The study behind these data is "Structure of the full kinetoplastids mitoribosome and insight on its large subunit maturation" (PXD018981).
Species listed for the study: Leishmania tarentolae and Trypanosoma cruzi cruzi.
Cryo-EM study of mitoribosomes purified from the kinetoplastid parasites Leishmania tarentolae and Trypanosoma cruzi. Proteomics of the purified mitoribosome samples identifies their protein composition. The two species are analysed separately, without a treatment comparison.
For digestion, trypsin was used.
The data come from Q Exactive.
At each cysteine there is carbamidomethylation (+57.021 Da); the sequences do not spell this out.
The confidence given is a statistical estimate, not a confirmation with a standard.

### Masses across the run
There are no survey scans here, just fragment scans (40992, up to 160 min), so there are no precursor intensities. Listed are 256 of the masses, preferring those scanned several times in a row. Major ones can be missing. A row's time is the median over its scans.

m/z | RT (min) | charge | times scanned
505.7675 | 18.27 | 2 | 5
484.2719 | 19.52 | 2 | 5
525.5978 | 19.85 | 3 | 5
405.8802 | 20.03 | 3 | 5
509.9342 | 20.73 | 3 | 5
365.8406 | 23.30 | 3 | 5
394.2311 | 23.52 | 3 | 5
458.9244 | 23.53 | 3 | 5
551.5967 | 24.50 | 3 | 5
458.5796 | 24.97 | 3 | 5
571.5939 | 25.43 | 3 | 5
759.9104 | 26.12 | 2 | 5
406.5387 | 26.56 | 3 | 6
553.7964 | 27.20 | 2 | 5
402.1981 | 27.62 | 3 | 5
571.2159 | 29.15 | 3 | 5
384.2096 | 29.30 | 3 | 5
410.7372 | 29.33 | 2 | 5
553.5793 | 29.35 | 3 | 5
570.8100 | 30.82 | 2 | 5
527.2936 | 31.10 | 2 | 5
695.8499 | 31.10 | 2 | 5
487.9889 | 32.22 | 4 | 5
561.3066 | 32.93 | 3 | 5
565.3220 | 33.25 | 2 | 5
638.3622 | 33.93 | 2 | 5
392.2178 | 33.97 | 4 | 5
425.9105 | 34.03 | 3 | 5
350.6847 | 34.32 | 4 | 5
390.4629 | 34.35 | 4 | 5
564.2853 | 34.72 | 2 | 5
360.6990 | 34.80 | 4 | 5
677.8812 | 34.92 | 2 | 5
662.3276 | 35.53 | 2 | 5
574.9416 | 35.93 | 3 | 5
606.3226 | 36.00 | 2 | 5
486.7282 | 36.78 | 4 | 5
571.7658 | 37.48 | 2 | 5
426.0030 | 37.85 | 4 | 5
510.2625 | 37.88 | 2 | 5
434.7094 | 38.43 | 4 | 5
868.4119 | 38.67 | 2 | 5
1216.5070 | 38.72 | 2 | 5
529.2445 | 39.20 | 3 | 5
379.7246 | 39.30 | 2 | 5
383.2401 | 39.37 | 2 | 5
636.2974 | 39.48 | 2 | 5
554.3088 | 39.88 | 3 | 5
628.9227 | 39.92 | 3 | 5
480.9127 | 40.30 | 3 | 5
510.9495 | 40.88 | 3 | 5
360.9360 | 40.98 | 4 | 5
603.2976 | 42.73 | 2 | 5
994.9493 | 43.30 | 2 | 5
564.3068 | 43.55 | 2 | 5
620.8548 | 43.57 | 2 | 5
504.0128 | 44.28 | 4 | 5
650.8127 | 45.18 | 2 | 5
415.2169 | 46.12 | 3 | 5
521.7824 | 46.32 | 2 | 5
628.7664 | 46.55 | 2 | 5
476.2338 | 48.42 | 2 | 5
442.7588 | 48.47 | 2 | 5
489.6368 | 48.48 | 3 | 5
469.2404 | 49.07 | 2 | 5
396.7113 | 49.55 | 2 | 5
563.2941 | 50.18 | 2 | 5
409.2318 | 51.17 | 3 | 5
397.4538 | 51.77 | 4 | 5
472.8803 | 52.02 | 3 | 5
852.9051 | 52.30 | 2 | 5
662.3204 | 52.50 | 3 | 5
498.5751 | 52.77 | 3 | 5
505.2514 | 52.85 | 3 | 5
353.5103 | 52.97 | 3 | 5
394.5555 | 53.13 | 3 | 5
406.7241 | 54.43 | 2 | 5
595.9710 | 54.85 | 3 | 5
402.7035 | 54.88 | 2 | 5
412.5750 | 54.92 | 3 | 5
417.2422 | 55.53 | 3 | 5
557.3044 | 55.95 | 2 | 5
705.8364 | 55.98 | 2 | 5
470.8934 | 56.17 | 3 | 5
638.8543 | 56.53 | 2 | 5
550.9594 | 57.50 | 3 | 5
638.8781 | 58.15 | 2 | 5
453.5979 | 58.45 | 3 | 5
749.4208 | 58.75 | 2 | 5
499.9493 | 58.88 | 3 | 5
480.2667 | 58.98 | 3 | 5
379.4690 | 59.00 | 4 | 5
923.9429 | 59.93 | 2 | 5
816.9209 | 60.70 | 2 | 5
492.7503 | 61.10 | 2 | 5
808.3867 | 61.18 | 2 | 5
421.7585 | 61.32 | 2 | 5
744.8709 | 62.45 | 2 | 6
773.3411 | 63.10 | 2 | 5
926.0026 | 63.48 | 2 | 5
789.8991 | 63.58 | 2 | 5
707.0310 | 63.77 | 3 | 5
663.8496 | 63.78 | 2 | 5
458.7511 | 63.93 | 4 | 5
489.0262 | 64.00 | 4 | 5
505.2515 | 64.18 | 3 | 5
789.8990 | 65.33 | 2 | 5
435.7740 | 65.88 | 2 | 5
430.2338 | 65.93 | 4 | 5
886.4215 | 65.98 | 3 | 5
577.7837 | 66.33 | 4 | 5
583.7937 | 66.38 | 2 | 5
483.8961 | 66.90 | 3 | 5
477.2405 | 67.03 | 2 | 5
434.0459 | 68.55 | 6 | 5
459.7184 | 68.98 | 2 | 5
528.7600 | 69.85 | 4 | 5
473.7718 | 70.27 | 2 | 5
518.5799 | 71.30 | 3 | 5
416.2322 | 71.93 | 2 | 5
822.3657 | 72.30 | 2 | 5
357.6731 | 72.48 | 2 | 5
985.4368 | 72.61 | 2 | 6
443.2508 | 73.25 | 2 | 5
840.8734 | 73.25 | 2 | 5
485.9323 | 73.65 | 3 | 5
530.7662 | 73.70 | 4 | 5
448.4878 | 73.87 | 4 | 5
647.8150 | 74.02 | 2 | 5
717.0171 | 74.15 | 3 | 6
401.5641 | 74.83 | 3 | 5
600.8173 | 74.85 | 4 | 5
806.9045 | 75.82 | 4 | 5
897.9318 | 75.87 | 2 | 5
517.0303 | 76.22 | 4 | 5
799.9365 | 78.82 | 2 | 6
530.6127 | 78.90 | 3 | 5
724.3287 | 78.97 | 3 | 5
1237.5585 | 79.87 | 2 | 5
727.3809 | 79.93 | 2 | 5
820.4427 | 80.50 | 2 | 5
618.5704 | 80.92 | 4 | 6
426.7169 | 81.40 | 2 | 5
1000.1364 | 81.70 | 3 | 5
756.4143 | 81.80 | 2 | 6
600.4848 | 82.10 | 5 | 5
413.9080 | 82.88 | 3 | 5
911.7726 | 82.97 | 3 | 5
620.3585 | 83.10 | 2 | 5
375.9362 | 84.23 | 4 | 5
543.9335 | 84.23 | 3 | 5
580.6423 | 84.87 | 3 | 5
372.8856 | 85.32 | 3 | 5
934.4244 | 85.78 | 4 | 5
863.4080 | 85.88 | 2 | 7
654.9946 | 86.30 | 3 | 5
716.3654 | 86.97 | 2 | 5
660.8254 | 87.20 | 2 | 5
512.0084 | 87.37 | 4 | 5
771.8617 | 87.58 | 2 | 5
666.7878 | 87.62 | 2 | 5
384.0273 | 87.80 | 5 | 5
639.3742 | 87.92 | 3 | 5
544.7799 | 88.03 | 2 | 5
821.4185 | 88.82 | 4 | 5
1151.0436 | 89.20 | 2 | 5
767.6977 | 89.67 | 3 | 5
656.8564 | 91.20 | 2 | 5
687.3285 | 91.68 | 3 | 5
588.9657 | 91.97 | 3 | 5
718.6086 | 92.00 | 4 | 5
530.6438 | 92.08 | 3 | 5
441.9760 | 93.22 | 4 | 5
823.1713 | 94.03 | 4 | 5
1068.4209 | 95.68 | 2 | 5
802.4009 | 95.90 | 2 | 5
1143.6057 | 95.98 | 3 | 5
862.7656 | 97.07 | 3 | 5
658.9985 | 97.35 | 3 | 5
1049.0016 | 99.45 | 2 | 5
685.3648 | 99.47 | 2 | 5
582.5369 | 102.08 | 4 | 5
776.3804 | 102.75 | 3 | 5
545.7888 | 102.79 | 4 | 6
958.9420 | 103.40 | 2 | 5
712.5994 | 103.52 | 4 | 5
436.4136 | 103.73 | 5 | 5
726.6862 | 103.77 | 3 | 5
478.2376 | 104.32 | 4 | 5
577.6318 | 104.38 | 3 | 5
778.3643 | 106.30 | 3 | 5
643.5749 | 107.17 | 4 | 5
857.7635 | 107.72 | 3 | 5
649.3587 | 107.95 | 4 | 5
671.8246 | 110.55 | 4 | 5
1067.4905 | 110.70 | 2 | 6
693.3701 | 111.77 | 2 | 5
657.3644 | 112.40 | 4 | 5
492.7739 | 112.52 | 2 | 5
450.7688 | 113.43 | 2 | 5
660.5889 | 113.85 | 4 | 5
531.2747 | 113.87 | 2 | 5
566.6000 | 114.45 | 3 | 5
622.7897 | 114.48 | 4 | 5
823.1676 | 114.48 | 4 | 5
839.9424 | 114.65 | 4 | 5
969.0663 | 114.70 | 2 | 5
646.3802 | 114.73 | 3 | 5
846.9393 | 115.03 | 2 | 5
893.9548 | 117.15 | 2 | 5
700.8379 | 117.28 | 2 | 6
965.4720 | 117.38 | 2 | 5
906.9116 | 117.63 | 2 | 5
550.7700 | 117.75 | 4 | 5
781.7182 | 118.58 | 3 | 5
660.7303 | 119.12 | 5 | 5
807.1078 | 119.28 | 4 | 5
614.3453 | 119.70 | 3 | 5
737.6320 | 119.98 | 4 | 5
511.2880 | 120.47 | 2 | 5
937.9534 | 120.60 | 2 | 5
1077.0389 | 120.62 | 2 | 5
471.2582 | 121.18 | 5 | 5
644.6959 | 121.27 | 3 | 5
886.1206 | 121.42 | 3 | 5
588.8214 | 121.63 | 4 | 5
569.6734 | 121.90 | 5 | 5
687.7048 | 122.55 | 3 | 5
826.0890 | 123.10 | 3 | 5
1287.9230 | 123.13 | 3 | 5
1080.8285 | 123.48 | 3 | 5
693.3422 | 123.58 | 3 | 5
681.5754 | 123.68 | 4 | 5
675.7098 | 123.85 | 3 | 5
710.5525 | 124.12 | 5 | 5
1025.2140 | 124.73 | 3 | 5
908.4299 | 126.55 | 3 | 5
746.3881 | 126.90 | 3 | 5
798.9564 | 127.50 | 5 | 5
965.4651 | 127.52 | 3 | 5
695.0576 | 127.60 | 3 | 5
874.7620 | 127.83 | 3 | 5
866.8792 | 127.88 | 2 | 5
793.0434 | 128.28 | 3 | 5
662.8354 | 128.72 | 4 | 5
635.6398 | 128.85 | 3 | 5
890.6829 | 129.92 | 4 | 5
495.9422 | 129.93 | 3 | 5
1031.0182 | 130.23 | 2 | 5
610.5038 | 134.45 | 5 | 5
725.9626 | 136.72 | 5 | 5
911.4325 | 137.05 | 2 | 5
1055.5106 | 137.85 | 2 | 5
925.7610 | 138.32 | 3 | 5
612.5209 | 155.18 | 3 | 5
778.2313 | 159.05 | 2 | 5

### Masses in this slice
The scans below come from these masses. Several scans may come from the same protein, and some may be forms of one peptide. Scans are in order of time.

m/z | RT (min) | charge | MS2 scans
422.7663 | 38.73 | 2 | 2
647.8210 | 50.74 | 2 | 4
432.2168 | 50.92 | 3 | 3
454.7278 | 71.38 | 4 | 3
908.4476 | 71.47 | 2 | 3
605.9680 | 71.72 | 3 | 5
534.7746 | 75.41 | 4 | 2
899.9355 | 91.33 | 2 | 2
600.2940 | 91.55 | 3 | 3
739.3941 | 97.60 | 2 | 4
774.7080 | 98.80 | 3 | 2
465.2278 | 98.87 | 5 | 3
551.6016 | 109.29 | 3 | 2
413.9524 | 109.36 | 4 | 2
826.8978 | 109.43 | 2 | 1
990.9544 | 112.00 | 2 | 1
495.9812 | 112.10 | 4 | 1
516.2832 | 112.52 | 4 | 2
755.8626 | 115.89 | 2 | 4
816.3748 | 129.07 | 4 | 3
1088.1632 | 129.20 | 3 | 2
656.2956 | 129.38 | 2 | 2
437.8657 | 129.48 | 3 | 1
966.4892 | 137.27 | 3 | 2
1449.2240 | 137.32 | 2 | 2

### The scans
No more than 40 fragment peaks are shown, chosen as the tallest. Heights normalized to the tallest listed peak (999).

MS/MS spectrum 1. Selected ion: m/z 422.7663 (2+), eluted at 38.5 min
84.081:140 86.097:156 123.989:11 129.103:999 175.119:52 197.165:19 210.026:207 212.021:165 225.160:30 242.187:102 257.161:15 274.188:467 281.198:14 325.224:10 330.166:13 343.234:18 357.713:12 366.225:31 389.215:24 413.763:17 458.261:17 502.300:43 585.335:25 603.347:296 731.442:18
Annotation: 175.12 -> y1, 274.19 -> y2, 389.22 -> y3, 502.30 -> y4, 603.35 -> y5, 731.44 -> y6, 366.23 -> y6++, 242.19 -> b2, 343.23 -> b3, 257.16 -> y2-NH3, 585.34 -> y5-H2O, 357.71 -> y6-NH3++, 225.16 -> b2-NH3, 325.22 -> b3-H2O, 413.76 -> p-H2O++, 330.17 -> internal TLD, 458.26 -> internal KTLD, 84.08 -> immonium K-NH3, 86.10 -> immonium L/I
Best candidate: LKTLDVR (confidence 50%); alternatively IKTLDVR (confidence 50%)
These differ only by I and L, which have the same mass.
Protein: Enoyl-CoA hydratase/isomerase domain-containing protein (LtaPh_3633800, A0A640KUU3)

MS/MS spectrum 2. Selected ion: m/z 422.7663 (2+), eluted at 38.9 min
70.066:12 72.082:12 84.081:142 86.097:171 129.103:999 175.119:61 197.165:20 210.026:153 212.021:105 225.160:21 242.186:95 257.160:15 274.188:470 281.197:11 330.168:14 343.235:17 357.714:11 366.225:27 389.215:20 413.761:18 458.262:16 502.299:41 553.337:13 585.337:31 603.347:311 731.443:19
Annotation: 175.12 -> y1, 274.19 -> y2, 389.22 -> y3, 502.30 -> y4, 603.35 -> y5, 731.44 -> y6, 366.23 -> y6++, 242.19 -> b2, 343.24 -> b3, 257.16 -> y2-NH3, 585.34 -> y5-H2O, 357.71 -> y6-NH3++, 225.16 -> b2-NH3, 553.34 -> b5-H2O, 413.76 -> p-H2O++, 330.17 -> internal TLD, 458.26 -> internal KTLD, 72.08 -> immonium V, 84.08 -> immonium K-NH3, 86.10 -> immonium L/I
Best candidate: LKTLDVR (confidence 50%); alternatively IKTLDVR (confidence 50%)
These differ only by I and L, which have the same mass.
Protein: Enoyl-CoA hydratase/isomerase domain-containing protein (LtaPh_3633800, A0A640KUU3)

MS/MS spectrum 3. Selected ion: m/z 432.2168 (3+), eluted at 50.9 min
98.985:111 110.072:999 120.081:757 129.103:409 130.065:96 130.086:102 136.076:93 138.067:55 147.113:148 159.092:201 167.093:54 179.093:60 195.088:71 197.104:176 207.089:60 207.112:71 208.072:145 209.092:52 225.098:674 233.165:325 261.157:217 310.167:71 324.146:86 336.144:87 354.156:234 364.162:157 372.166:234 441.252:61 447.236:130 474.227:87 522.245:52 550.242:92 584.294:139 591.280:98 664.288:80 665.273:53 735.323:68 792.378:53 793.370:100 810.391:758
Annotation: 147.11 -> y1, 447.24 -> y3, 584.29 -> y4, 810.39 -> y6, 474.23 -> y7++, 591.28 -> y9++, 261.16 -> b2, 129.10 -> y1-H2O, 130.09 -> y1-NH3, 792.38 -> y6-H2O, 793.37 -> y6-NH3, 233.17 -> a2, 197.10 -> internal SH-CO, 207.09 -> internal SH-H2O, 225.10 -> internal SH, 324.15 -> internal HW, 354.16 -> internal FSH-H2O, 364.16 -> internal HPE, 372.17 -> internal FSH, 550.24 -> internal PEHW, 664.29 -> internal PEHWN, 110.07 -> immonium H, 120.08 -> immonium F, 159.09 -> immonium W
Best candidate: IFSHPEHWNK (confidence 99%)
Protein: Enoyl-CoA hydratase/isomerase domain-containing protein (LtaPh_3633800, A0A640KUU3)

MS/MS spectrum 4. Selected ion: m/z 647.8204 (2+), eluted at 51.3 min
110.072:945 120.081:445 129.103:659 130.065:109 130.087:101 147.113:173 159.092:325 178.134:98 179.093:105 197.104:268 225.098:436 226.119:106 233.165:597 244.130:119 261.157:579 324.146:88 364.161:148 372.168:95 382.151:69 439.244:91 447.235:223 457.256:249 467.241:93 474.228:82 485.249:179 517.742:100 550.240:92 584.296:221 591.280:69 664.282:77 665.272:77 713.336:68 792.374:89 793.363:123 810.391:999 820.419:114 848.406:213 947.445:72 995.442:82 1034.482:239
The same neutral mass as scan 3, in a different charge state and at about the same time. Shared peaks include scan 3's b2, y1, y3, y4, y6, y7++ and y9++.
Annotation: 147.11 -> y1, 447.24 -> y3, 584.30 -> y4, 713.34 -> y5, 810.39 -> y6, 947.45 -> y7, 474.23 -> y7++, 591.28 -> y9++, 261.16 -> b2, 485.25 -> b4, 848.41 -> b7, 1034.48 -> b8, 517.74 -> b8++, 129.10 -> y1-H2O, 130.09 -> y1-NH3, 244.13 -> y2-NH3, 792.37 -> y6-H2O, 793.36 -> y6-NH3, 467.24 -> b4-H2O, 233.17 -> a2, 457.26 -> a4, 197.10 -> internal SH-CO, 225.10 -> internal SH, 324.15 -> internal HW, 364.16 -> internal HPE, 372.17 -> internal FSH, 550.24 -> internal PEHW, 664.28 -> internal PEHWN, 110.07 -> immonium H, 120.08 -> immonium F, 159.09 -> immonium W
Best candidate: IFSHPEHWNK (confidence 99%)
Protein: Enoyl-CoA hydratase/isomerase domain-containing protein (LtaPh_3633800, A0A640KUU3)

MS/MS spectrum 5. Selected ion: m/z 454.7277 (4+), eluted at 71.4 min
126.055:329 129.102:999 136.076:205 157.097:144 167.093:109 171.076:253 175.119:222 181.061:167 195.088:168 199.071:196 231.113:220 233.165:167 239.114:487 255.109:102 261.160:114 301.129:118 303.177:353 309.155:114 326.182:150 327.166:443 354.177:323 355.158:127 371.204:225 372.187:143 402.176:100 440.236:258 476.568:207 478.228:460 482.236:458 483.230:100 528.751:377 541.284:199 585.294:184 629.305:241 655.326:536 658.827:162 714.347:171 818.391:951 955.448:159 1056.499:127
Annotation: 175.12 -> y1, 303.18 -> y2, 440.24 -> y3, 541.28 -> y4, 655.33 -> y5, 818.39 -> y6, 955.45 -> y7, 478.23 -> y7++, 1056.50 -> y8, 528.75 -> y8++, 585.29 -> y9++, 658.83 -> y10++, 482.24 -> y11+++, 372.19 -> b4, 714.35 -> y11-NH3++, 199.07 -> b2-NH3, 255.11 -> b3-H2O, 354.18 -> b4-H2O, 355.16 -> b4-NH3, 629.31 -> b6-H2O, 129.10 -> internal GV-CO, 157.10 -> internal GV, 233.17 -> internal FL-CO, 239.11 -> internal TH, 261.16 -> internal FL, 301.13 -> internal HY, 402.18 -> internal THY, 136.08 -> immonium Y
Best candidate: QSGVQFLTHYNTHQR (confidence 99%)
Protein: Enoyl-CoA hydratase/isomerase domain-containing protein (LtaPh_3633800, A0A640KUU3)

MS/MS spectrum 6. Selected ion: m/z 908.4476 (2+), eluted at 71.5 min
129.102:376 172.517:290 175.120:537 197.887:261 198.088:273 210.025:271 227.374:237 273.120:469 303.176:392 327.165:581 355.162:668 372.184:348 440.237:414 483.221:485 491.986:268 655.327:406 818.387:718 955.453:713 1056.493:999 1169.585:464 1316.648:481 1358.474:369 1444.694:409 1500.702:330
The same neutral mass as scan 5, in a different charge state and at about the same time. The peaks in common include that scan's b4, y1, y2, y3, y5, y6, y7 and y8.
Annotation: 175.12 -> y1, 303.18 -> y2, 440.24 -> y3, 655.33 -> y5, 818.39 -> y6, 955.45 -> y7, 1056.49 -> y8, 1169.59 -> y9, 1316.65 -> y10, 1444.69 -> y11, 273.12 -> b3, 372.18 -> b4, 198.09 -> b2-H2O, 355.16 -> b4-NH3, 483.22 -> b5-NH3
Best candidate: QSGVQFLTHYNTHQR (confidence 99%)
Protein: Enoyl-CoA hydratase/isomerase domain-containing protein (LtaPh_3633800, A0A640KUU3)

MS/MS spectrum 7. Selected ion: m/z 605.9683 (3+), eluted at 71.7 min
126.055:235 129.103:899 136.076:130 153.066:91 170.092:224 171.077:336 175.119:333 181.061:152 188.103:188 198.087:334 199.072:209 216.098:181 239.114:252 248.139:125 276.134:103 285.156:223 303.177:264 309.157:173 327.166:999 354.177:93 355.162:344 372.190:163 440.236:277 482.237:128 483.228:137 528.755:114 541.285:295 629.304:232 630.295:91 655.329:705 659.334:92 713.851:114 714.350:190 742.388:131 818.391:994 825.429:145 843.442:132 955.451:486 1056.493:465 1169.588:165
Same neutral mass as scan 5, at another charge and at about the same time. The peaks in common include that scan's y2, y3, y4, y5, y6, y7, y8 and y8++.
Annotation: 175.12 -> y1, 303.18 -> y2, 440.24 -> y3, 541.29 -> y4, 655.33 -> y5, 818.39 -> y6, 955.45 -> y7, 1056.49 -> y8, 528.76 -> y8++, 1169.59 -> y9, 216.10 -> b2, 372.19 -> b4, 713.85 -> y11-H2O++, 714.35 -> y11-NH3++, 198.09 -> b2-H2O, 199.07 -> b2-NH3, 354.18 -> b4-H2O, 355.16 -> b4-NH3, 482.24 -> b5-H2O, 629.30 -> b6-H2O, 630.30 -> b6-NH3, 742.39 -> b7-H2O, 843.44 -> b8-H2O, 188.10 -> a2, 239.11 -> internal TH, 248.14 -> internal QF-CO, 276.13 -> internal QF, 285.16 -> internal GVQ, 136.08 -> immonium Y
Best candidate: QSGVQFLTHYNTHQR (confidence 99%)
Protein: Enoyl-CoA hydratase/isomerase domain-containing protein (LtaPh_3633800, A0A640KUU3)

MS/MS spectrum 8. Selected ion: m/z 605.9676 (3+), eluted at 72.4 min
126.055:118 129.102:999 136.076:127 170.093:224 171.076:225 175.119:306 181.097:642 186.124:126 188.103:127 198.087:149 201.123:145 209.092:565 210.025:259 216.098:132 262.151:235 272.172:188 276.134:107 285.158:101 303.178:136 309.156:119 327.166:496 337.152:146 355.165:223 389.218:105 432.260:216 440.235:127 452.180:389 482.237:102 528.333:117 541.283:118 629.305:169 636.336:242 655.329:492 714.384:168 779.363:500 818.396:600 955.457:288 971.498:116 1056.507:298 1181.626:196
Same neutral mass as scan 6, at another charge. Recurring here: that scan's y1, y2, y3, y5, y6, y7 and y8.
Annotation: 175.12 -> y1, 303.18 -> y2, 440.24 -> y3, 541.28 -> y4, 655.33 -> y5, 818.40 -> y6, 955.46 -> y7, 1056.51 -> y8, 216.10 -> b2, 198.09 -> b2-H2O, 355.17 -> b4-NH3, 482.24 -> b5-H2O, 629.31 -> b6-H2O, 188.10 -> a2, 285.16 -> internal GVQ, 389.22 -> internal QFL, 136.08 -> immonium Y
Best candidate: QSGVQFLTHYNTHQR (confidence 99%)
Protein: Enoyl-CoA hydratase/isomerase domain-containing protein (LtaPh_3633800, A0A640KUU3)

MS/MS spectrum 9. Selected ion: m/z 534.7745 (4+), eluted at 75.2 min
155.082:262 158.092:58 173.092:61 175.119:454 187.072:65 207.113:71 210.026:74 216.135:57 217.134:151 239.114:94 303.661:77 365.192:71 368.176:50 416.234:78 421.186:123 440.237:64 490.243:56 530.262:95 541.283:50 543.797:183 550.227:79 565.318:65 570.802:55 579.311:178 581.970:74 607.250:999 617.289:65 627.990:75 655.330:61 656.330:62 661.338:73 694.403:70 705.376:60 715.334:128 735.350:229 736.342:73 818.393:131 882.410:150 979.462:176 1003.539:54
Annotation: 175.12 -> y1, 421.19 -> y3, 550.23 -> y4, 607.25 -> y5, 735.35 -> y6, 368.18 -> y6++, 882.41 -> y7, 979.46 -> y8, 490.24 -> y8++, 581.97 -> y16+++, 661.34 -> y18+++, 155.08 -> b2, 303.66 -> b6++, 705.38 -> b7, 543.80 -> b11++, 579.31 -> b12++, 158.09 -> y1-NH3, 570.80 -> b12-NH3++, 530.26 -> p-H2O++++, 187.07 -> internal GE, 239.11 -> internal TH
Best candidate: GPTHGRVPGINAPFKGEMDR (confidence 99%)
Protein: Enoyl-CoA hydratase/isomerase domain-containing protein (LtaPh_3633800, A0A640KUU3)

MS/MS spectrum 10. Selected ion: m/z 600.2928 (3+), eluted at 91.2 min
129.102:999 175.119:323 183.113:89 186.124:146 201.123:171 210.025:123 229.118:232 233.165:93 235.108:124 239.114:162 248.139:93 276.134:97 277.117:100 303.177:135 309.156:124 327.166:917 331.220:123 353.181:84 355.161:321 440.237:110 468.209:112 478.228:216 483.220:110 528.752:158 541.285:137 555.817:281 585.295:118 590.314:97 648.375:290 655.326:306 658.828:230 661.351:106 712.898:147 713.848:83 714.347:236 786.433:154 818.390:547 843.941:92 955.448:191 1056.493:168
Compared with scan 6, the neutral mass is about 17.02 Da lighter. Recurring here: that scan's y1, y2, y3, y5, y6, y7 and y8. Moved by the same mass: that scan's b4 to 355.16.
Annotation: 175.12 -> y1, 303.18 -> y2, 440.24 -> y3, 541.29 -> y4, 655.33 -> y5, 818.39 -> y6, 955.45 -> y7, 478.23 -> y7++, 1056.49 -> y8, 528.75 -> y8++, 585.30 -> y9++, 658.83 -> y10++, 355.16 -> b4, 483.22 -> b5, 713.85 -> y11-H2O++, 714.35 -> y11-NH3++, 327.17 -> a4, 239.11 -> internal TH, 248.14 -> internal QF-CO, 276.13 -> internal QF
Best candidate: [-17.0265]-QSGVQFLTHYNTHQR (confidence 99%)
Protein: Enoyl-CoA hydratase/isomerase domain-containing protein (LtaPh_3633800, A0A640KUU3)

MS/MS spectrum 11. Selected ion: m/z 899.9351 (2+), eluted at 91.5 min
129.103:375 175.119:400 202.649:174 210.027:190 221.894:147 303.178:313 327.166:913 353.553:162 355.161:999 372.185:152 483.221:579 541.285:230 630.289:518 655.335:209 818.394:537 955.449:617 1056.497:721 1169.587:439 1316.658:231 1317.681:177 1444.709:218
Same neutral mass as scan 10, in a different charge state and at about the same time. Shared peaks include scan 10's b4, b5, y1, y2, y4, y6, y7 and y8.
Annotation: 175.12 -> y1, 303.18 -> y2, 541.29 -> y4, 818.39 -> y6, 955.45 -> y7, 1056.50 -> y8, 1169.59 -> y9, 1316.66 -> y10, 1444.71 -> y11, 355.16 -> b4, 483.22 -> b5, 630.29 -> b6, 327.17 -> a4, 372.19 -> internal SGVQ
Best candidate: [-17.0265]-QSGVQFLTHYNTHQR (confidence 99%)
Protein: Enoyl-CoA hydratase/isomerase domain-containing protein (LtaPh_3633800, A0A640KUU3)

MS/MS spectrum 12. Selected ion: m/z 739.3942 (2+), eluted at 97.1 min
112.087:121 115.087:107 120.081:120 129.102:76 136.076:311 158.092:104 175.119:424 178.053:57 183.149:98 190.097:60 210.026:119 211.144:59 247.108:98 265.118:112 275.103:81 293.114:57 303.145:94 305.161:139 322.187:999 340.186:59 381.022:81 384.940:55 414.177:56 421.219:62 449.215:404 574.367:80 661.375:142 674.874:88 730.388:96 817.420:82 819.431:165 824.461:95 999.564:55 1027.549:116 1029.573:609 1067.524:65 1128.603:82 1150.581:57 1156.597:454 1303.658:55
Annotation: 175.12 -> y1, 322.19 -> y2, 661.38 -> y5, 819.43 -> y7, 1029.57 -> y9, 674.87 -> y11++, 293.11 -> b2, 449.22 -> b3, 817.42 -> b7, 1027.55 -> b9, 1156.60 -> b10, 1303.66 -> b11, 158.09 -> y1-NH3, 305.16 -> y2-NH3, 275.10 -> b2-H2O, 265.12 -> a2, 421.22 -> a3, 999.56 -> a9, 1128.60 -> a10, 730.39 -> p-H2O++, 183.15 -> internal PL-CO, 211.14 -> internal PL, 340.19 -> internal PIE, 112.09 -> immonium R-NH3, 120.08 -> immonium F, 136.08 -> immonium Y
Best candidate: EYRPLGTPIEFR (confidence 99%)
Protein: Enoyl-CoA hydratase/isomerase domain-containing protein (LtaPh_3633800, A0A640KUU3)

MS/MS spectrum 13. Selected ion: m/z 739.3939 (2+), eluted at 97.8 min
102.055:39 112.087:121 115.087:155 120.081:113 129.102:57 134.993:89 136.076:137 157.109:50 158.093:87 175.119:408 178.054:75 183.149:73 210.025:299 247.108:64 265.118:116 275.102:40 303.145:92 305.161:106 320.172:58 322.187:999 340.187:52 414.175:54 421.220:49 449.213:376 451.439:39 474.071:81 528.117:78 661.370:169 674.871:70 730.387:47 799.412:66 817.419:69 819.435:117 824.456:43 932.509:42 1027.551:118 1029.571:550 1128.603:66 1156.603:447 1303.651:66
The same precursor as scan 12. Recurring here: that scan's b9, b10, y1, y2, y5, y7, y9 and y11++.
Annotation: 175.12 -> y1, 322.19 -> y2, 661.37 -> y5, 819.44 -> y7, 932.51 -> y8, 1029.57 -> y9, 674.87 -> y11++, 449.21 -> b3, 817.42 -> b7, 1027.55 -> b9, 1156.60 -> b10, 157.11 -> y1-H2O, 158.09 -> y1-NH3, 305.16 -> y2-NH3, 275.10 -> b2-H2O, 799.41 -> b7-H2O, 102.06 -> a1, 265.12 -> a2, 421.22 -> a3, 1128.60 -> a10, 730.39 -> p-H2O++, 320.17 -> internal YR, 340.19 -> internal PIE, 112.09 -> immonium R-NH3, 120.08 -> immonium F, 136.08 -> immonium Y
Best candidate: EYRPLGTPIEFR (confidence 99%)
Protein: Enoyl-CoA hydratase/isomerase domain-containing protein (LtaPh_3633800, A0A640KUU3)

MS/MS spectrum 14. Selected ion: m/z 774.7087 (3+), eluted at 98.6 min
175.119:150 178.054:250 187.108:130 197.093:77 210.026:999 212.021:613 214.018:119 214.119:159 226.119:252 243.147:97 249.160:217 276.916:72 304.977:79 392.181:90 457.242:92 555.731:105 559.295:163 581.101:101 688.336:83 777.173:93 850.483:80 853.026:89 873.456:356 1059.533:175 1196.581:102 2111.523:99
Annotation: 175.12 -> y1, 559.30 -> y5, 688.34 -> y6, 873.46 -> y8, 1059.53 -> y9, 214.12 -> b2, 457.24 -> b4, 197.09 -> b2-NH3, 392.18 -> internal IDY
Best candidate: VNKDFIDYMHWGKEQGQAR (confidence 90%)
Protein: Enoyl-CoA hydratase/isomerase domain-containing protein (LtaPh_3633800, A0A640KUU3)

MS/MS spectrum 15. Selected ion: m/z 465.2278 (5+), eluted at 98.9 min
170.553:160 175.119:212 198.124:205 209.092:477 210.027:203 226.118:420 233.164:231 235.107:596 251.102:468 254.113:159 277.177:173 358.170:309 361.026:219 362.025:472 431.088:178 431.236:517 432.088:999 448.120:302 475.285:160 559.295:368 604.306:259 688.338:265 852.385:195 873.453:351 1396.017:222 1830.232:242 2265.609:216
The same neutral mass as scan 14, in a different charge state and at about the same time. Recurring here: that scan's y1, y5, y6 and y8.
Annotation: 175.12 -> y1, 431.24 -> y4, 559.30 -> y5, 688.34 -> y6, 873.45 -> y8, 604.31 -> b5, 358.17 -> internal NKD
Best candidate: VNKDFIDYMHWGKEQGQAR (confidence 90%)
Protein: Enoyl-CoA hydratase/isomerase domain-containing protein (LtaPh_3633800, A0A640KUU3)

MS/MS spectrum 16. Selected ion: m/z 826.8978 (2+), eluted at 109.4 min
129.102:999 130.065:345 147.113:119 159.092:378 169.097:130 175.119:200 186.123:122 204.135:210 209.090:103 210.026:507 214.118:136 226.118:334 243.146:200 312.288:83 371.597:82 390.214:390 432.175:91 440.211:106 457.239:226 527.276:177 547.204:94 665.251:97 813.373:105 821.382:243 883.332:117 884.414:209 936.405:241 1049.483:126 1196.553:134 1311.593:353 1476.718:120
Compared with scan 14, the neutral mass is about 669.32 Da lighter. Recurring here: scan 14's b2 and b4. Shifted by that mass: scan 14's y8 to 204.14 (y2 here), y9 to 390.21 (y3 here).
Annotation: 147.11 -> y1, 204.14 -> y2, 390.21 -> y3, 527.28 -> y4, 821.38 -> y6, 936.41 -> y7, 1049.48 -> y8, 1196.55 -> y9, 1311.59 -> y10, 214.12 -> b2, 457.24 -> b4, 129.10 -> y1-H2O, 440.21 -> b4-NH3, 186.12 -> a2, 243.15 -> internal NK, 159.09 -> immonium W
Best candidate: VNKDFIDYMHWGK (confidence 99%)
Protein: Enoyl-CoA hydratase/isomerase domain-containing protein (LtaPh_3633800, A0A640KUU3)

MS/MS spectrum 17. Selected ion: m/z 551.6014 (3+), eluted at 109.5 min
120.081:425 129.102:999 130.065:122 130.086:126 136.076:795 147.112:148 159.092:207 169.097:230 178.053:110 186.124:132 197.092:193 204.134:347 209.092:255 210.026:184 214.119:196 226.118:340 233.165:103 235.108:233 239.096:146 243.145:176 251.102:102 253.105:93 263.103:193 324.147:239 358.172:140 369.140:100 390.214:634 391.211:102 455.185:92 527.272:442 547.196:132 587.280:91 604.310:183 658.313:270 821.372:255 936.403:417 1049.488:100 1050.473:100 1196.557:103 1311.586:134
The same neutral mass as scan 16, at another charge and at about the same time. The peaks in common include that scan's y2, y3, y4, y6, y7, y8, y9 and y10.
Annotation: 147.11 -> y1, 204.13 -> y2, 390.21 -> y3, 527.27 -> y4, 658.31 -> y5, 821.37 -> y6, 936.40 -> y7, 1049.49 -> y8, 1196.56 -> y9, 1311.59 -> y10, 214.12 -> b2, 604.31 -> b5, 129.10 -> y1-H2O, 130.09 -> y1-NH3, 197.09 -> b2-NH3, 587.28 -> b5-NH3, 186.12 -> a2, 235.11 -> internal DF-CO, 243.15 -> internal NK, 263.10 -> internal DF, 324.15 -> internal HW, 358.17 -> internal NKD, 455.19 -> internal MHW, 547.20 -> internal DYMH, 120.08 -> immonium F, 136.08 -> immonium Y, 159.09 -> immonium W
Best candidate: VNKDFIDYMHWGK (confidence 99%)
Protein: Enoyl-CoA hydratase/isomerase domain-containing protein (LtaPh_3633800, A0A640KUU3)

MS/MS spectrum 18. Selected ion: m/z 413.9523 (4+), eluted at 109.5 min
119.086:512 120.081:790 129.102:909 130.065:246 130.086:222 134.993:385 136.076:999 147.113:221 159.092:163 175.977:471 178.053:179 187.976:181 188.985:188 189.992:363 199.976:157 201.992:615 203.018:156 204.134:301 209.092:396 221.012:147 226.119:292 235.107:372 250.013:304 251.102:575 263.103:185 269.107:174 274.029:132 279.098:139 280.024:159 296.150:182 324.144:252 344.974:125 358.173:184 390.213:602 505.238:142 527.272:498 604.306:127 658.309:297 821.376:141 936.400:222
Same neutral mass as scan 16, at another charge and at about the same time. The peaks in common include that scan's y1, y2, y3, y4, y6 and y7.
Annotation: 147.11 -> y1, 204.13 -> y2, 390.21 -> y3, 527.27 -> y4, 658.31 -> y5, 821.38 -> y6, 936.40 -> y7, 604.31 -> b5, 129.10 -> y1-H2O, 130.09 -> y1-NH3, 358.17 -> internal NKD, 505.24 -> internal NKDF, 120.08 -> immonium F, 136.08 -> immonium Y, 159.09 -> immonium W
Best candidate: VNKDFIDYMHWGK (confidence 99%)
Protein: Enoyl-CoA hydratase/isomerase domain-containing protein (LtaPh_3633800, A0A640KUU3)

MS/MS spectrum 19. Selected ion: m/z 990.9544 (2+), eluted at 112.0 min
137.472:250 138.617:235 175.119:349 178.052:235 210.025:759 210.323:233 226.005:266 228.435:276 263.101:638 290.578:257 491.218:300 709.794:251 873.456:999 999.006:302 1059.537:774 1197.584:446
Compared with scan 15, the neutral mass is about 341.21 Da lighter. The peaks in common include that scan's y1 and y8. Shifted by that mass: that scan's b5 to 263.10 (b2 here).
Annotation: 175.12 -> y1, 873.46 -> y8, 1059.54 -> y9, 263.10 -> b2, 491.22 -> b4
Best candidate: DFIDYMHWGKEQGQAR (confidence 90%)
Protein: Enoyl-CoA hydratase/isomerase domain-containing protein (LtaPh_3633800, A0A640KUU3)

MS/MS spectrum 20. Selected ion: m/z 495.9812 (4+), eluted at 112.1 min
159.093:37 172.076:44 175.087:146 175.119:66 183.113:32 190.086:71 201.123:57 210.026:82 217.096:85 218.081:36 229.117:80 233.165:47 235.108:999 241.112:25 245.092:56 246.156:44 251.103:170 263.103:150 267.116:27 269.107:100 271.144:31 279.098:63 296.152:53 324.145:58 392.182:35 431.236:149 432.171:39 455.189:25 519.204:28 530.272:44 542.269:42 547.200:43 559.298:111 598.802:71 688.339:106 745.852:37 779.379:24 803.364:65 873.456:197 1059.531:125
The same neutral mass as scan 19, at another charge and at about the same time. Shared peaks include that scan's b2, y1, y8 and y9.
Annotation: 175.12 -> y1, 246.16 -> y2, 431.24 -> y4, 559.30 -> y5, 688.34 -> y6, 873.46 -> y8, 1059.53 -> y9, 530.27 -> y9++, 598.80 -> y10++, 745.85 -> y12++, 803.36 -> y13++, 263.10 -> b2, 542.27 -> y5-NH3, 245.09 -> b2-H2O, 235.11 -> a2, 201.12 -> internal ID-CO, 229.12 -> internal ID, 241.11 -> internal MH-CO, 251.10 -> internal DY-CO, 269.11 -> internal MH, 279.10 -> internal DY, 296.15 -> internal HW-CO, 324.15 -> internal HW, 392.18 -> internal IDY, 432.17 -> internal YMH, 455.19 -> internal MHW, 547.20 -> internal DYMH, 159.09 -> immonium W
Best candidate: DFIDYMHWGKEQGQAR (confidence 99%)
Protein: Enoyl-CoA hydratase/isomerase domain-containing protein (LtaPh_3633800, A0A640KUU3)

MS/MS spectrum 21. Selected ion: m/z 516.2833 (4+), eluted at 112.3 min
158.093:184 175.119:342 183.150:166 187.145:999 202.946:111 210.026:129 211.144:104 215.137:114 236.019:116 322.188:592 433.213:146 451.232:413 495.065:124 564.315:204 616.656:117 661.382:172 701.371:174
Annotation: 175.12 -> y1, 322.19 -> y2, 451.23 -> y3, 564.32 -> y4, 616.66 -> y15+++, 215.14 -> b2, 701.37 -> b12++, 158.09 -> y1-NH3, 433.21 -> y3-H2O, 187.15 -> a2, 183.15 -> internal PL-CO, 211.14 -> internal PL
Best candidate: TLDVREYRPLGTPIEFR (confidence 90%)
Protein: Enoyl-CoA hydratase/isomerase domain-containing protein (LtaPh_3633800, A0A640KUU3)

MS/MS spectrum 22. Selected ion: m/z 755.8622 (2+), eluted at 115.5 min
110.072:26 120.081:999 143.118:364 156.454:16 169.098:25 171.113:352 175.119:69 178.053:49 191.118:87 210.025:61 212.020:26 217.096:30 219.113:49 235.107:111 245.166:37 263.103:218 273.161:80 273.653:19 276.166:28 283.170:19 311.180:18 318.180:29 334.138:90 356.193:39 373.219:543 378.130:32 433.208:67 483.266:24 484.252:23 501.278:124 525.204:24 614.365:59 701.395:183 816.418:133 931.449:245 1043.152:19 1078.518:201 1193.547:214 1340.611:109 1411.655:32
Annotation: 175.12 -> y1, 276.17 -> y2, 373.22 -> y3, 501.28 -> y4, 614.37 -> y5, 701.40 -> y6, 816.42 -> y7, 931.45 -> y8, 1078.52 -> y9, 1193.55 -> y10, 1340.61 -> y11, 1411.66 -> y12, 171.11 -> b2, 318.18 -> b3, 433.21 -> b4, 356.19 -> y3-NH3, 483.27 -> y4-H2O, 484.25 -> y4-NH3, 143.12 -> a2, 191.12 -> internal AF-CO, 219.11 -> internal AF, 235.11 -> internal FD-CO, 263.10 -> internal FD, 334.14 -> internal AFD, 378.13 -> internal DFD, 120.08 -> immonium F
Best candidate: VAFDFDDSLQPTR (confidence 99%)
Protein: Enoyl-CoA hydratase/isomerase domain-containing protein (LtaPh_3633800, A0A640KUU3)

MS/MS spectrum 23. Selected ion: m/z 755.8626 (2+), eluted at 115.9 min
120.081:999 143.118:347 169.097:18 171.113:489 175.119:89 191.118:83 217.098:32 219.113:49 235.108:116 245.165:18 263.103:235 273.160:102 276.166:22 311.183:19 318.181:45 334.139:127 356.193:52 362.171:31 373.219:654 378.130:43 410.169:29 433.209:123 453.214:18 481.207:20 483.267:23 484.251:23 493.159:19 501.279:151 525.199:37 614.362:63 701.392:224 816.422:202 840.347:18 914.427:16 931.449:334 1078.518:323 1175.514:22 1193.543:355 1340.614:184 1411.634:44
Same precursor as scan 22 and at about the same time. Shared peaks include that scan's y4, y5, y6, y7, y8, y9, y10 and y11.
Annotation: 175.12 -> y1, 276.17 -> y2, 373.22 -> y3, 501.28 -> y4, 614.36 -> y5, 701.39 -> y6, 816.42 -> y7, 931.45 -> y8, 1078.52 -> y9, 1193.54 -> y10, 1340.61 -> y11, 171.11 -> b2, 318.18 -> b3, 433.21 -> b4, 356.19 -> y3-NH3, 483.27 -> y4-H2O, 484.25 -> y4-NH3, 914.43 -> y8-NH3, 143.12 -> a2, 191.12 -> internal AF-CO, 219.11 -> internal AF, 235.11 -> internal FD-CO, 263.10 -> internal FD, 334.14 -> internal AFD, 378.13 -> internal DFD, 410.17 -> internal FDF, 481.21 -> internal AFDF, 493.16 -> internal DFDD, 525.20 -> internal FDFD, 120.08 -> immonium F
Best candidate: VAFDFDDSLQPTR (confidence 99%)
Protein: Enoyl-CoA hydratase/isomerase domain-containing protein (LtaPh_3633800, A0A640KUU3)

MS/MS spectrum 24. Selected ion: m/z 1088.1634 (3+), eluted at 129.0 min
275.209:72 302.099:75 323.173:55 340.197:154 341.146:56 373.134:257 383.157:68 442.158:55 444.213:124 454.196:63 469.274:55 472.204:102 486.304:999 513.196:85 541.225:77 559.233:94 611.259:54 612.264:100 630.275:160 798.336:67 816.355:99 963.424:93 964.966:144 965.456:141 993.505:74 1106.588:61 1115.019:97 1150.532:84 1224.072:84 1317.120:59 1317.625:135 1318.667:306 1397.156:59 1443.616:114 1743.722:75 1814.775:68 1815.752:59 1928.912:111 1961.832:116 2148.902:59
Annotation: 275.21 -> y2, 486.30 -> y4, 993.51 -> y9, 1106.59 -> y10, 1318.67 -> y12, 1928.91 -> y18, 964.97 -> y18++, 1115.02 -> y21++, 1150.53 -> y22++, 1224.07 -> y23++, 1317.12 -> y24++, 373.13 -> b4, 472.20 -> b5, 559.23 -> b6, 630.28 -> b7, 816.36 -> b8, 963.42 -> b9, 469.27 -> y4-NH3, 454.20 -> b5-H2O, 541.23 -> b6-H2O, 612.26 -> b7-H2O, 798.34 -> b8-H2O, 444.21 -> a5, 302.10 -> internal EGD, 340.20 -> internal PNK, 341.15 -> internal QDP, 611.26 -> internal PTMGSH, 1317.63 -> y24++ M+1
Best candidate: AEGDVSAWFAGQDPTMGSHPDISASFDPNKK (confidence 90%)
Protein: Enoyl-CoA hydratase/isomerase domain-containing protein (LtaPh_3633800, A0A640KUU3)

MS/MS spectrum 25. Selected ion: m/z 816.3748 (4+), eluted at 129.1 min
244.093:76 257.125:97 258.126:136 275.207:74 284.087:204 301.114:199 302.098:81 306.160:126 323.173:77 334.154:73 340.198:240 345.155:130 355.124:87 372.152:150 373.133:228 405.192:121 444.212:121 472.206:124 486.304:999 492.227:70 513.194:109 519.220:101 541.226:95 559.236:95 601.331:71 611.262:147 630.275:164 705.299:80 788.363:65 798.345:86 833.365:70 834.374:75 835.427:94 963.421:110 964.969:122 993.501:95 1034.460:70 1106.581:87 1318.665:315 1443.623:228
Same neutral mass as scan 24, in a different charge state and at about the same time. Recurring here: scan 24's b7, b9, y2, y4, y9, y10, y12 and y18++.
Annotation: 275.21 -> y2, 486.30 -> y4, 601.33 -> y5, 835.43 -> y7, 993.50 -> y9, 1106.58 -> y10, 1318.67 -> y12, 964.97 -> y18++, 373.13 -> b4, 472.21 -> b5, 559.24 -> b6, 630.28 -> b7, 963.42 -> b9, 1034.46 -> b10, 355.12 -> b4-H2O, 541.23 -> b6-H2O, 798.35 -> b8-H2O, 444.21 -> a5, 244.09 -> internal QD, 257.13 -> internal AGQ, 284.09 -> internal EGD-H2O, 301.11 -> internal GQD, 302.10 -> internal EGD, 306.16 -> internal WF-CO, 334.15 -> internal WF, 340.20 -> internal PNK, 345.16 -> internal SAW, 372.15 -> internal AGQD, 405.19 -> internal AWF, 492.23 -> internal SAWF, 611.26 -> internal PTMGSH
Best candidate: AEGDVSAWFAGQDPTMGSHPDISASFDPNKK (confidence 90%)
Protein: Enoyl-CoA hydratase/isomerase domain-containing protein (LtaPh_3633800, A0A640KUU3)

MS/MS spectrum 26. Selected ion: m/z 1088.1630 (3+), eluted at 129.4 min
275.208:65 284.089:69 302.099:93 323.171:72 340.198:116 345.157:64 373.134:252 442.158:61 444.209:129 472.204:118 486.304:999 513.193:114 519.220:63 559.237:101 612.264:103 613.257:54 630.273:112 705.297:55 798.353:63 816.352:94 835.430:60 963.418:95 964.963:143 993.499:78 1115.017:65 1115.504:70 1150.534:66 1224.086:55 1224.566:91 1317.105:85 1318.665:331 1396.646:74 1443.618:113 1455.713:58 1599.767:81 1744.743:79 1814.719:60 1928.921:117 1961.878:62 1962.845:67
The same precursor as scan 24 and at about the same time. Recurring here: scan 24's y4, y9, y12, y18, y18++, y21++, y22++ and y24++.
Annotation: 275.21 -> y2, 486.30 -> y4, 835.43 -> y7, 993.50 -> y9, 1318.67 -> y12, 1455.71 -> y13, 1599.77 -> y15, 1928.92 -> y18, 964.96 -> y18++, 1115.02 -> y21++, 1150.53 -> y22++, 1317.11 -> y24++, 373.13 -> b4, 472.20 -> b5, 559.24 -> b6, 630.27 -> b7, 816.35 -> b8, 963.42 -> b9, 612.26 -> b7-H2O, 444.21 -> a5, 284.09 -> internal EGD-H2O, 302.10 -> internal EGD, 340.20 -> internal PNK, 345.16 -> internal SAW
Best candidate: AEGDVSAWFAGQDPTMGSHPDISASFDPNKK (confidence 99%)
Protein: Enoyl-CoA hydratase/isomerase domain-containing protein (LtaPh_3633800, A0A640KUU3)

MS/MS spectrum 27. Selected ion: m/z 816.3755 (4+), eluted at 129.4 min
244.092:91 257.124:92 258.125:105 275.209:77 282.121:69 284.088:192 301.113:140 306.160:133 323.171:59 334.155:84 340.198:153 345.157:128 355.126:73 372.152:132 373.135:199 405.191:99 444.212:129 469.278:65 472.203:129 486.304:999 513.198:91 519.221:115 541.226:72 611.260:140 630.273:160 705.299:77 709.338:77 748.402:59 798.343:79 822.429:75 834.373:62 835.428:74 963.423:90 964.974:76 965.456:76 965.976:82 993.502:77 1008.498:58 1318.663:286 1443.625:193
The same precursor as scan 25 and at about the same time. Recurring here: that scan's b7, b9, y2, y4, y7, y9, y12 and y18++.
Annotation: 275.21 -> y2, 486.30 -> y4, 748.40 -> y6, 835.43 -> y7, 993.50 -> y9, 1318.66 -> y12, 964.97 -> y18++, 373.14 -> b4, 472.20 -> b5, 630.27 -> b7, 963.42 -> b9, 469.28 -> y4-NH3, 355.13 -> b4-H2O, 541.23 -> b6-H2O, 798.34 -> b8-H2O, 444.21 -> a5, 244.09 -> internal QD, 257.12 -> internal AGQ, 258.13 -> internal AW, 282.12 -> internal GSH, 301.11 -> internal GQD, 306.16 -> internal WF-CO, 334.16 -> internal WF, 340.20 -> internal PNK, 345.16 -> internal SAW, 372.15 -> internal AGQD, 405.19 -> internal AWF, 611.26 -> internal PTMGSH
Best candidate: AEGDVSAWFAGQDPTMGSHPDISASFDPNKK (confidence 90%)
Protein: Enoyl-CoA hydratase/isomerase domain-containing protein (LtaPh_3633800, A0A640KUU3)

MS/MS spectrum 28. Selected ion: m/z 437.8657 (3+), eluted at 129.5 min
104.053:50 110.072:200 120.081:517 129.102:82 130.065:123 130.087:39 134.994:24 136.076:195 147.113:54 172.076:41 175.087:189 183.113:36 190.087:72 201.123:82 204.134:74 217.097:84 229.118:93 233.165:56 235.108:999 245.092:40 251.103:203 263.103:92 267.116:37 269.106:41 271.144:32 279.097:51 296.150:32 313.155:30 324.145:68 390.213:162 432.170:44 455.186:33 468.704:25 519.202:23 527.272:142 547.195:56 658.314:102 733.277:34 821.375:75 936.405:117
Compared with scan 18, the neutral mass is about 341.20 Da lighter. The peaks in common include scan 18's y1, y2, y3, y4, y5, y6 and y7. Moved by the same mass: scan 18's b5 to 263.10 (b2 here).
Annotation: 147.11 -> y1, 204.13 -> y2, 390.21 -> y3, 527.27 -> y4, 658.31 -> y5, 821.38 -> y6, 936.41 -> y7, 468.70 -> y7++, 263.10 -> b2, 129.10 -> y1-H2O, 130.09 -> y1-NH3, 245.09 -> b2-H2O, 235.11 -> a2, 201.12 -> internal ID-CO, 229.12 -> internal ID, 251.10 -> internal DY-CO, 269.11 -> internal MH, 279.10 -> internal DY, 296.15 -> internal HW-CO, 324.15 -> internal HW, 432.17 -> internal YMH, 455.19 -> internal MHW, 547.20 -> internal DYMH, 104.05 -> immonium M, 110.07 -> immonium H, 120.08 -> immonium F, 136.08 -> immonium Y
Best candidate: DFIDYMHWGK (confidence 99%)
Protein: Enoyl-CoA hydratase/isomerase domain-containing protein (LtaPh_3633800, A0A640KUU3)

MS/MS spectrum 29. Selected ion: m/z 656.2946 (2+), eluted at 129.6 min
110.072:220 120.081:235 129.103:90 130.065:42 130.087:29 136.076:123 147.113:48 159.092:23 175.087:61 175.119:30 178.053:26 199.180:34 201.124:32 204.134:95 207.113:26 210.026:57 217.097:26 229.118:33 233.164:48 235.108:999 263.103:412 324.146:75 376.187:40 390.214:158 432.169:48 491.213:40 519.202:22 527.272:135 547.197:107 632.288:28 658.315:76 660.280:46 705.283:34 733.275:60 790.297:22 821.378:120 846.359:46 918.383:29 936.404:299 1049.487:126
The same neutral mass as scan 28, in a different charge state and at about the same time. The peaks in common include that scan's b2, y1, y2, y3, y4, y5, y6 and y7.
Annotation: 147.11 -> y1, 204.13 -> y2, 390.21 -> y3, 527.27 -> y4, 658.32 -> y5, 821.38 -> y6, 936.40 -> y7, 1049.49 -> y8, 263.10 -> b2, 376.19 -> b3, 491.21 -> b4, 129.10 -> y1-H2O, 130.09 -> y1-NH3, 235.11 -> a2, 201.12 -> internal ID-CO, 229.12 -> internal ID, 324.15 -> internal HW, 432.17 -> internal YMH, 547.20 -> internal DYMH, 110.07 -> immonium H, 120.08 -> immonium F, 136.08 -> immonium Y, 159.09 -> immonium W
Best candidate: DFIDYMHWGK (confidence 99%)
Protein: Enoyl-CoA hydratase/isomerase domain-containing protein (LtaPh_3633800, A0A640KUU3)

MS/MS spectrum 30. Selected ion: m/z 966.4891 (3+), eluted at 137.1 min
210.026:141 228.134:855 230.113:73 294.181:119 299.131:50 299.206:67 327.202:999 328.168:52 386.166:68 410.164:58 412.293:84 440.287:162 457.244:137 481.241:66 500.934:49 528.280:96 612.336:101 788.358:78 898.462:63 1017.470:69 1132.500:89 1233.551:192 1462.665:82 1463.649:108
Annotation: 294.18 -> y2, 457.24 -> y3, 528.28 -> y4, 788.36 -> y6, 1017.47 -> y8, 1132.50 -> y9, 1233.55 -> y10, 1462.67 -> y12, 228.13 -> b2, 327.20 -> b3, 440.29 -> b4, 299.21 -> a3, 412.29 -> a4, 230.11 -> internal TQ, 328.17 -> internal PMV, 386.17 -> internal PSNS, 612.34 -> internal PSNSLL
Best candidate: LNVIPSNSLLGPMVTQTDTQEMAYFK (confidence 90%)
Protein: Enoyl-CoA hydratase/isomerase domain-containing protein (LtaPh_3633800, A0A640KUU3)

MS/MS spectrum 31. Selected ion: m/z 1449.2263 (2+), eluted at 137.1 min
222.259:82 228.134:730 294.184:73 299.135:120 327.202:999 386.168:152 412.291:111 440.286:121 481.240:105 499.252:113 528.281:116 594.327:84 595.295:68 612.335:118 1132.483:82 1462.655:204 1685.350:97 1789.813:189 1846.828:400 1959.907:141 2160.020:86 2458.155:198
Same neutral mass as scan 30, in a different charge state and at about the same time. The peaks in common include scan 30's b2, b3, b4, y2, y4, y9 and y12.
Annotation: 294.18 -> y2, 528.28 -> y4, 1132.48 -> y9, 1462.66 -> y12, 1789.81 -> y15, 1846.83 -> y16, 1959.91 -> y17, 2160.02 -> y19, 2458.16 -> y22, 228.13 -> b2, 327.20 -> b3, 440.29 -> b4, 412.29 -> a4, 299.14 -> internal PSN, 386.17 -> internal PSNS, 499.25 -> internal PSNSL, 612.34 -> internal PSNSLL
Best candidate: LNVIPSNSLLGPMVTQTDTQEMAYFK (confidence 90%)
Protein: Enoyl-CoA hydratase/isomerase domain-containing protein (LtaPh_3633800, A0A640KUU3)

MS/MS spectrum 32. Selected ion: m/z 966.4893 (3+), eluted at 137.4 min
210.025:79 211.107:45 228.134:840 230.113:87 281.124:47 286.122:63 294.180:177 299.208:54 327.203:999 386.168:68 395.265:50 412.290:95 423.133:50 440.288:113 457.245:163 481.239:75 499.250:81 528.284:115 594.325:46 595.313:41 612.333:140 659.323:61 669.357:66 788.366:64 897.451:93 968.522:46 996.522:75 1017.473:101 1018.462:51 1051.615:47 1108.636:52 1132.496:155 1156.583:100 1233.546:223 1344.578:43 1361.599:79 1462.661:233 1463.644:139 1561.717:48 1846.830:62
Same precursor as scan 30 and at about the same time. Shared peaks include that scan's y2, y3, y4, y6, y8, y9, y10 and y12.
Annotation: 294.18 -> y2, 457.25 -> y3, 528.28 -> y4, 659.32 -> y5, 788.37 -> y6, 1017.47 -> y8, 1132.50 -> y9, 1233.55 -> y10, 1361.60 -> y11, 1462.66 -> y12, 1561.72 -> y13, 1846.83 -> y16, 228.13 -> b2, 327.20 -> b3, 440.29 -> b4, 1051.62 -> b10, 1108.64 -> b11, 1344.58 -> y11-NH3, 211.11 -> b2-NH3, 299.21 -> a3, 412.29 -> a4, 230.11 -> internal TQ, 286.12 -> internal GPM, 386.17 -> internal PSNS, 499.25 -> internal PSNSL, 612.33 -> internal PSNSLL
Best candidate: LNVIPSNSLLGPMVTQTDTQEMAYFK (confidence 99%)
Protein: Enoyl-CoA hydratase/isomerase domain-containing protein (LtaPh_3633800, A0A640KUU3)

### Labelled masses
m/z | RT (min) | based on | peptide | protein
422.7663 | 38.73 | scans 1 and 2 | LKTLDVR (I or L uncertain) | Enoyl-CoA hydratase/isomerase domain-containing protein (A0A640KUU3)
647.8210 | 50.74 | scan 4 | IFSHPEHWNK | Enoyl-CoA hydratase/isomerase domain-containing protein (A0A640KUU3)
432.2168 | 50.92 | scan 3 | IFSHPEHWNK | Enoyl-CoA hydratase/isomerase domain-containing protein (A0A640KUU3)
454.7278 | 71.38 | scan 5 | QSGVQFLTHYNTHQR | Enoyl-CoA hydratase/isomerase domain-containing protein (A0A640KUU3)
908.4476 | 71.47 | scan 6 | QSGVQFLTHYNTHQR | Enoyl-CoA hydratase/isomerase domain-containing protein (A0A640KUU3)
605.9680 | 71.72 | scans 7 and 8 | QSGVQFLTHYNTHQR | Enoyl-CoA hydratase/isomerase domain-containing protein (A0A640KUU3)
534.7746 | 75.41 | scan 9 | GPTHGRVPGINAPFKGEMDR | Enoyl-CoA hydratase/isomerase domain-containing protein (A0A640KUU3)
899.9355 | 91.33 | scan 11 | [-17.0265]-QSGVQFLTHYNTHQR | Enoyl-CoA hydratase/isomerase domain-containing protein (A0A640KUU3)
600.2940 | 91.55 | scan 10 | [-17.0265]-QSGVQFLTHYNTHQR | Enoyl-CoA hydratase/isomerase domain-containing protein (A0A640KUU3)
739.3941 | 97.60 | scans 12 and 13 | EYRPLGTPIEFR | Enoyl-CoA hydratase/isomerase domain-containing protein (A0A640KUU3)
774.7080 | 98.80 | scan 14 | VNKDFIDYMHWGKEQGQAR | Enoyl-CoA hydratase/isomerase domain-containing protein (A0A640KUU3)
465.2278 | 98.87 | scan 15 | VNKDFIDYMHWGKEQGQAR | Enoyl-CoA hydratase/isomerase domain-containing protein (A0A640KUU3)
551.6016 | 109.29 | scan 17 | VNKDFIDYMHWGK | Enoyl-CoA hydratase/isomerase domain-containing protein (A0A640KUU3)
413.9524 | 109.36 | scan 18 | VNKDFIDYMHWGK | Enoyl-CoA hydratase/isomerase domain-containing protein (A0A640KUU3)
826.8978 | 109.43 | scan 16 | VNKDFIDYMHWGK | Enoyl-CoA hydratase/isomerase domain-containing protein (A0A640KUU3)
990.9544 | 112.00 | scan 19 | DFIDYMHWGKEQGQAR | Enoyl-CoA hydratase/isomerase domain-containing protein (A0A640KUU3)
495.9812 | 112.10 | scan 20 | DFIDYMHWGKEQGQAR | Enoyl-CoA hydratase/isomerase domain-containing protein (A0A640KUU3)
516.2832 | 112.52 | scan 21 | TLDVREYRPLGTPIEFR | Enoyl-CoA hydratase/isomerase domain-containing protein (A0A640KUU3)
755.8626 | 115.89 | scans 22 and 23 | VAFDFDDSLQPTR | Enoyl-CoA hydratase/isomerase domain-containing protein (A0A640KUU3)
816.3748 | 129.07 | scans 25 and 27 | AEGDVSAWFAGQDPTMGSHPDISASFDPNKK | Enoyl-CoA hydratase/isomerase domain-containing protein (A0A640KUU3)
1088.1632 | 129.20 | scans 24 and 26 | AEGDVSAWFAGQDPTMGSHPDISASFDPNKK | Enoyl-CoA hydratase/isomerase domain-containing protein (A0A640KUU3)
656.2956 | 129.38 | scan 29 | DFIDYMHWGK | Enoyl-CoA hydratase/isomerase domain-containing protein (A0A640KUU3)
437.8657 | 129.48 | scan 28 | DFIDYMHWGK | Enoyl-CoA hydratase/isomerase domain-containing protein (A0A640KUU3)
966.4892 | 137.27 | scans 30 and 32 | LNVIPSNSLLGPMVTQTDTQEMAYFK | Enoyl-CoA hydratase/isomerase domain-containing protein (A0A640KUU3)
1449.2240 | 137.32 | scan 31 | LNVIPSNSLLGPMVTQTDTQEMAYFK | Enoyl-CoA hydratase/isomerase domain-containing protein (A0A640KUU3)

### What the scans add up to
- Scans 1, 2, 3, 4, 5, 6, 7, 8, 9, 10, 11, 12, 13, 14, 15, 16, 17, 18, 19, 20, 21, 22, 23, 24, 25, 26, 27, 28, 29, 30, 31 and 32: 13 peptides of Enoyl-CoA hydratase/isomerase domain-containing protein (LtaPh_3633800, A0A640KUU3). These scans cover residues 37-55, 67-81, 84-102, 110-163, 177-202 and 207-226 of its 1170 residues.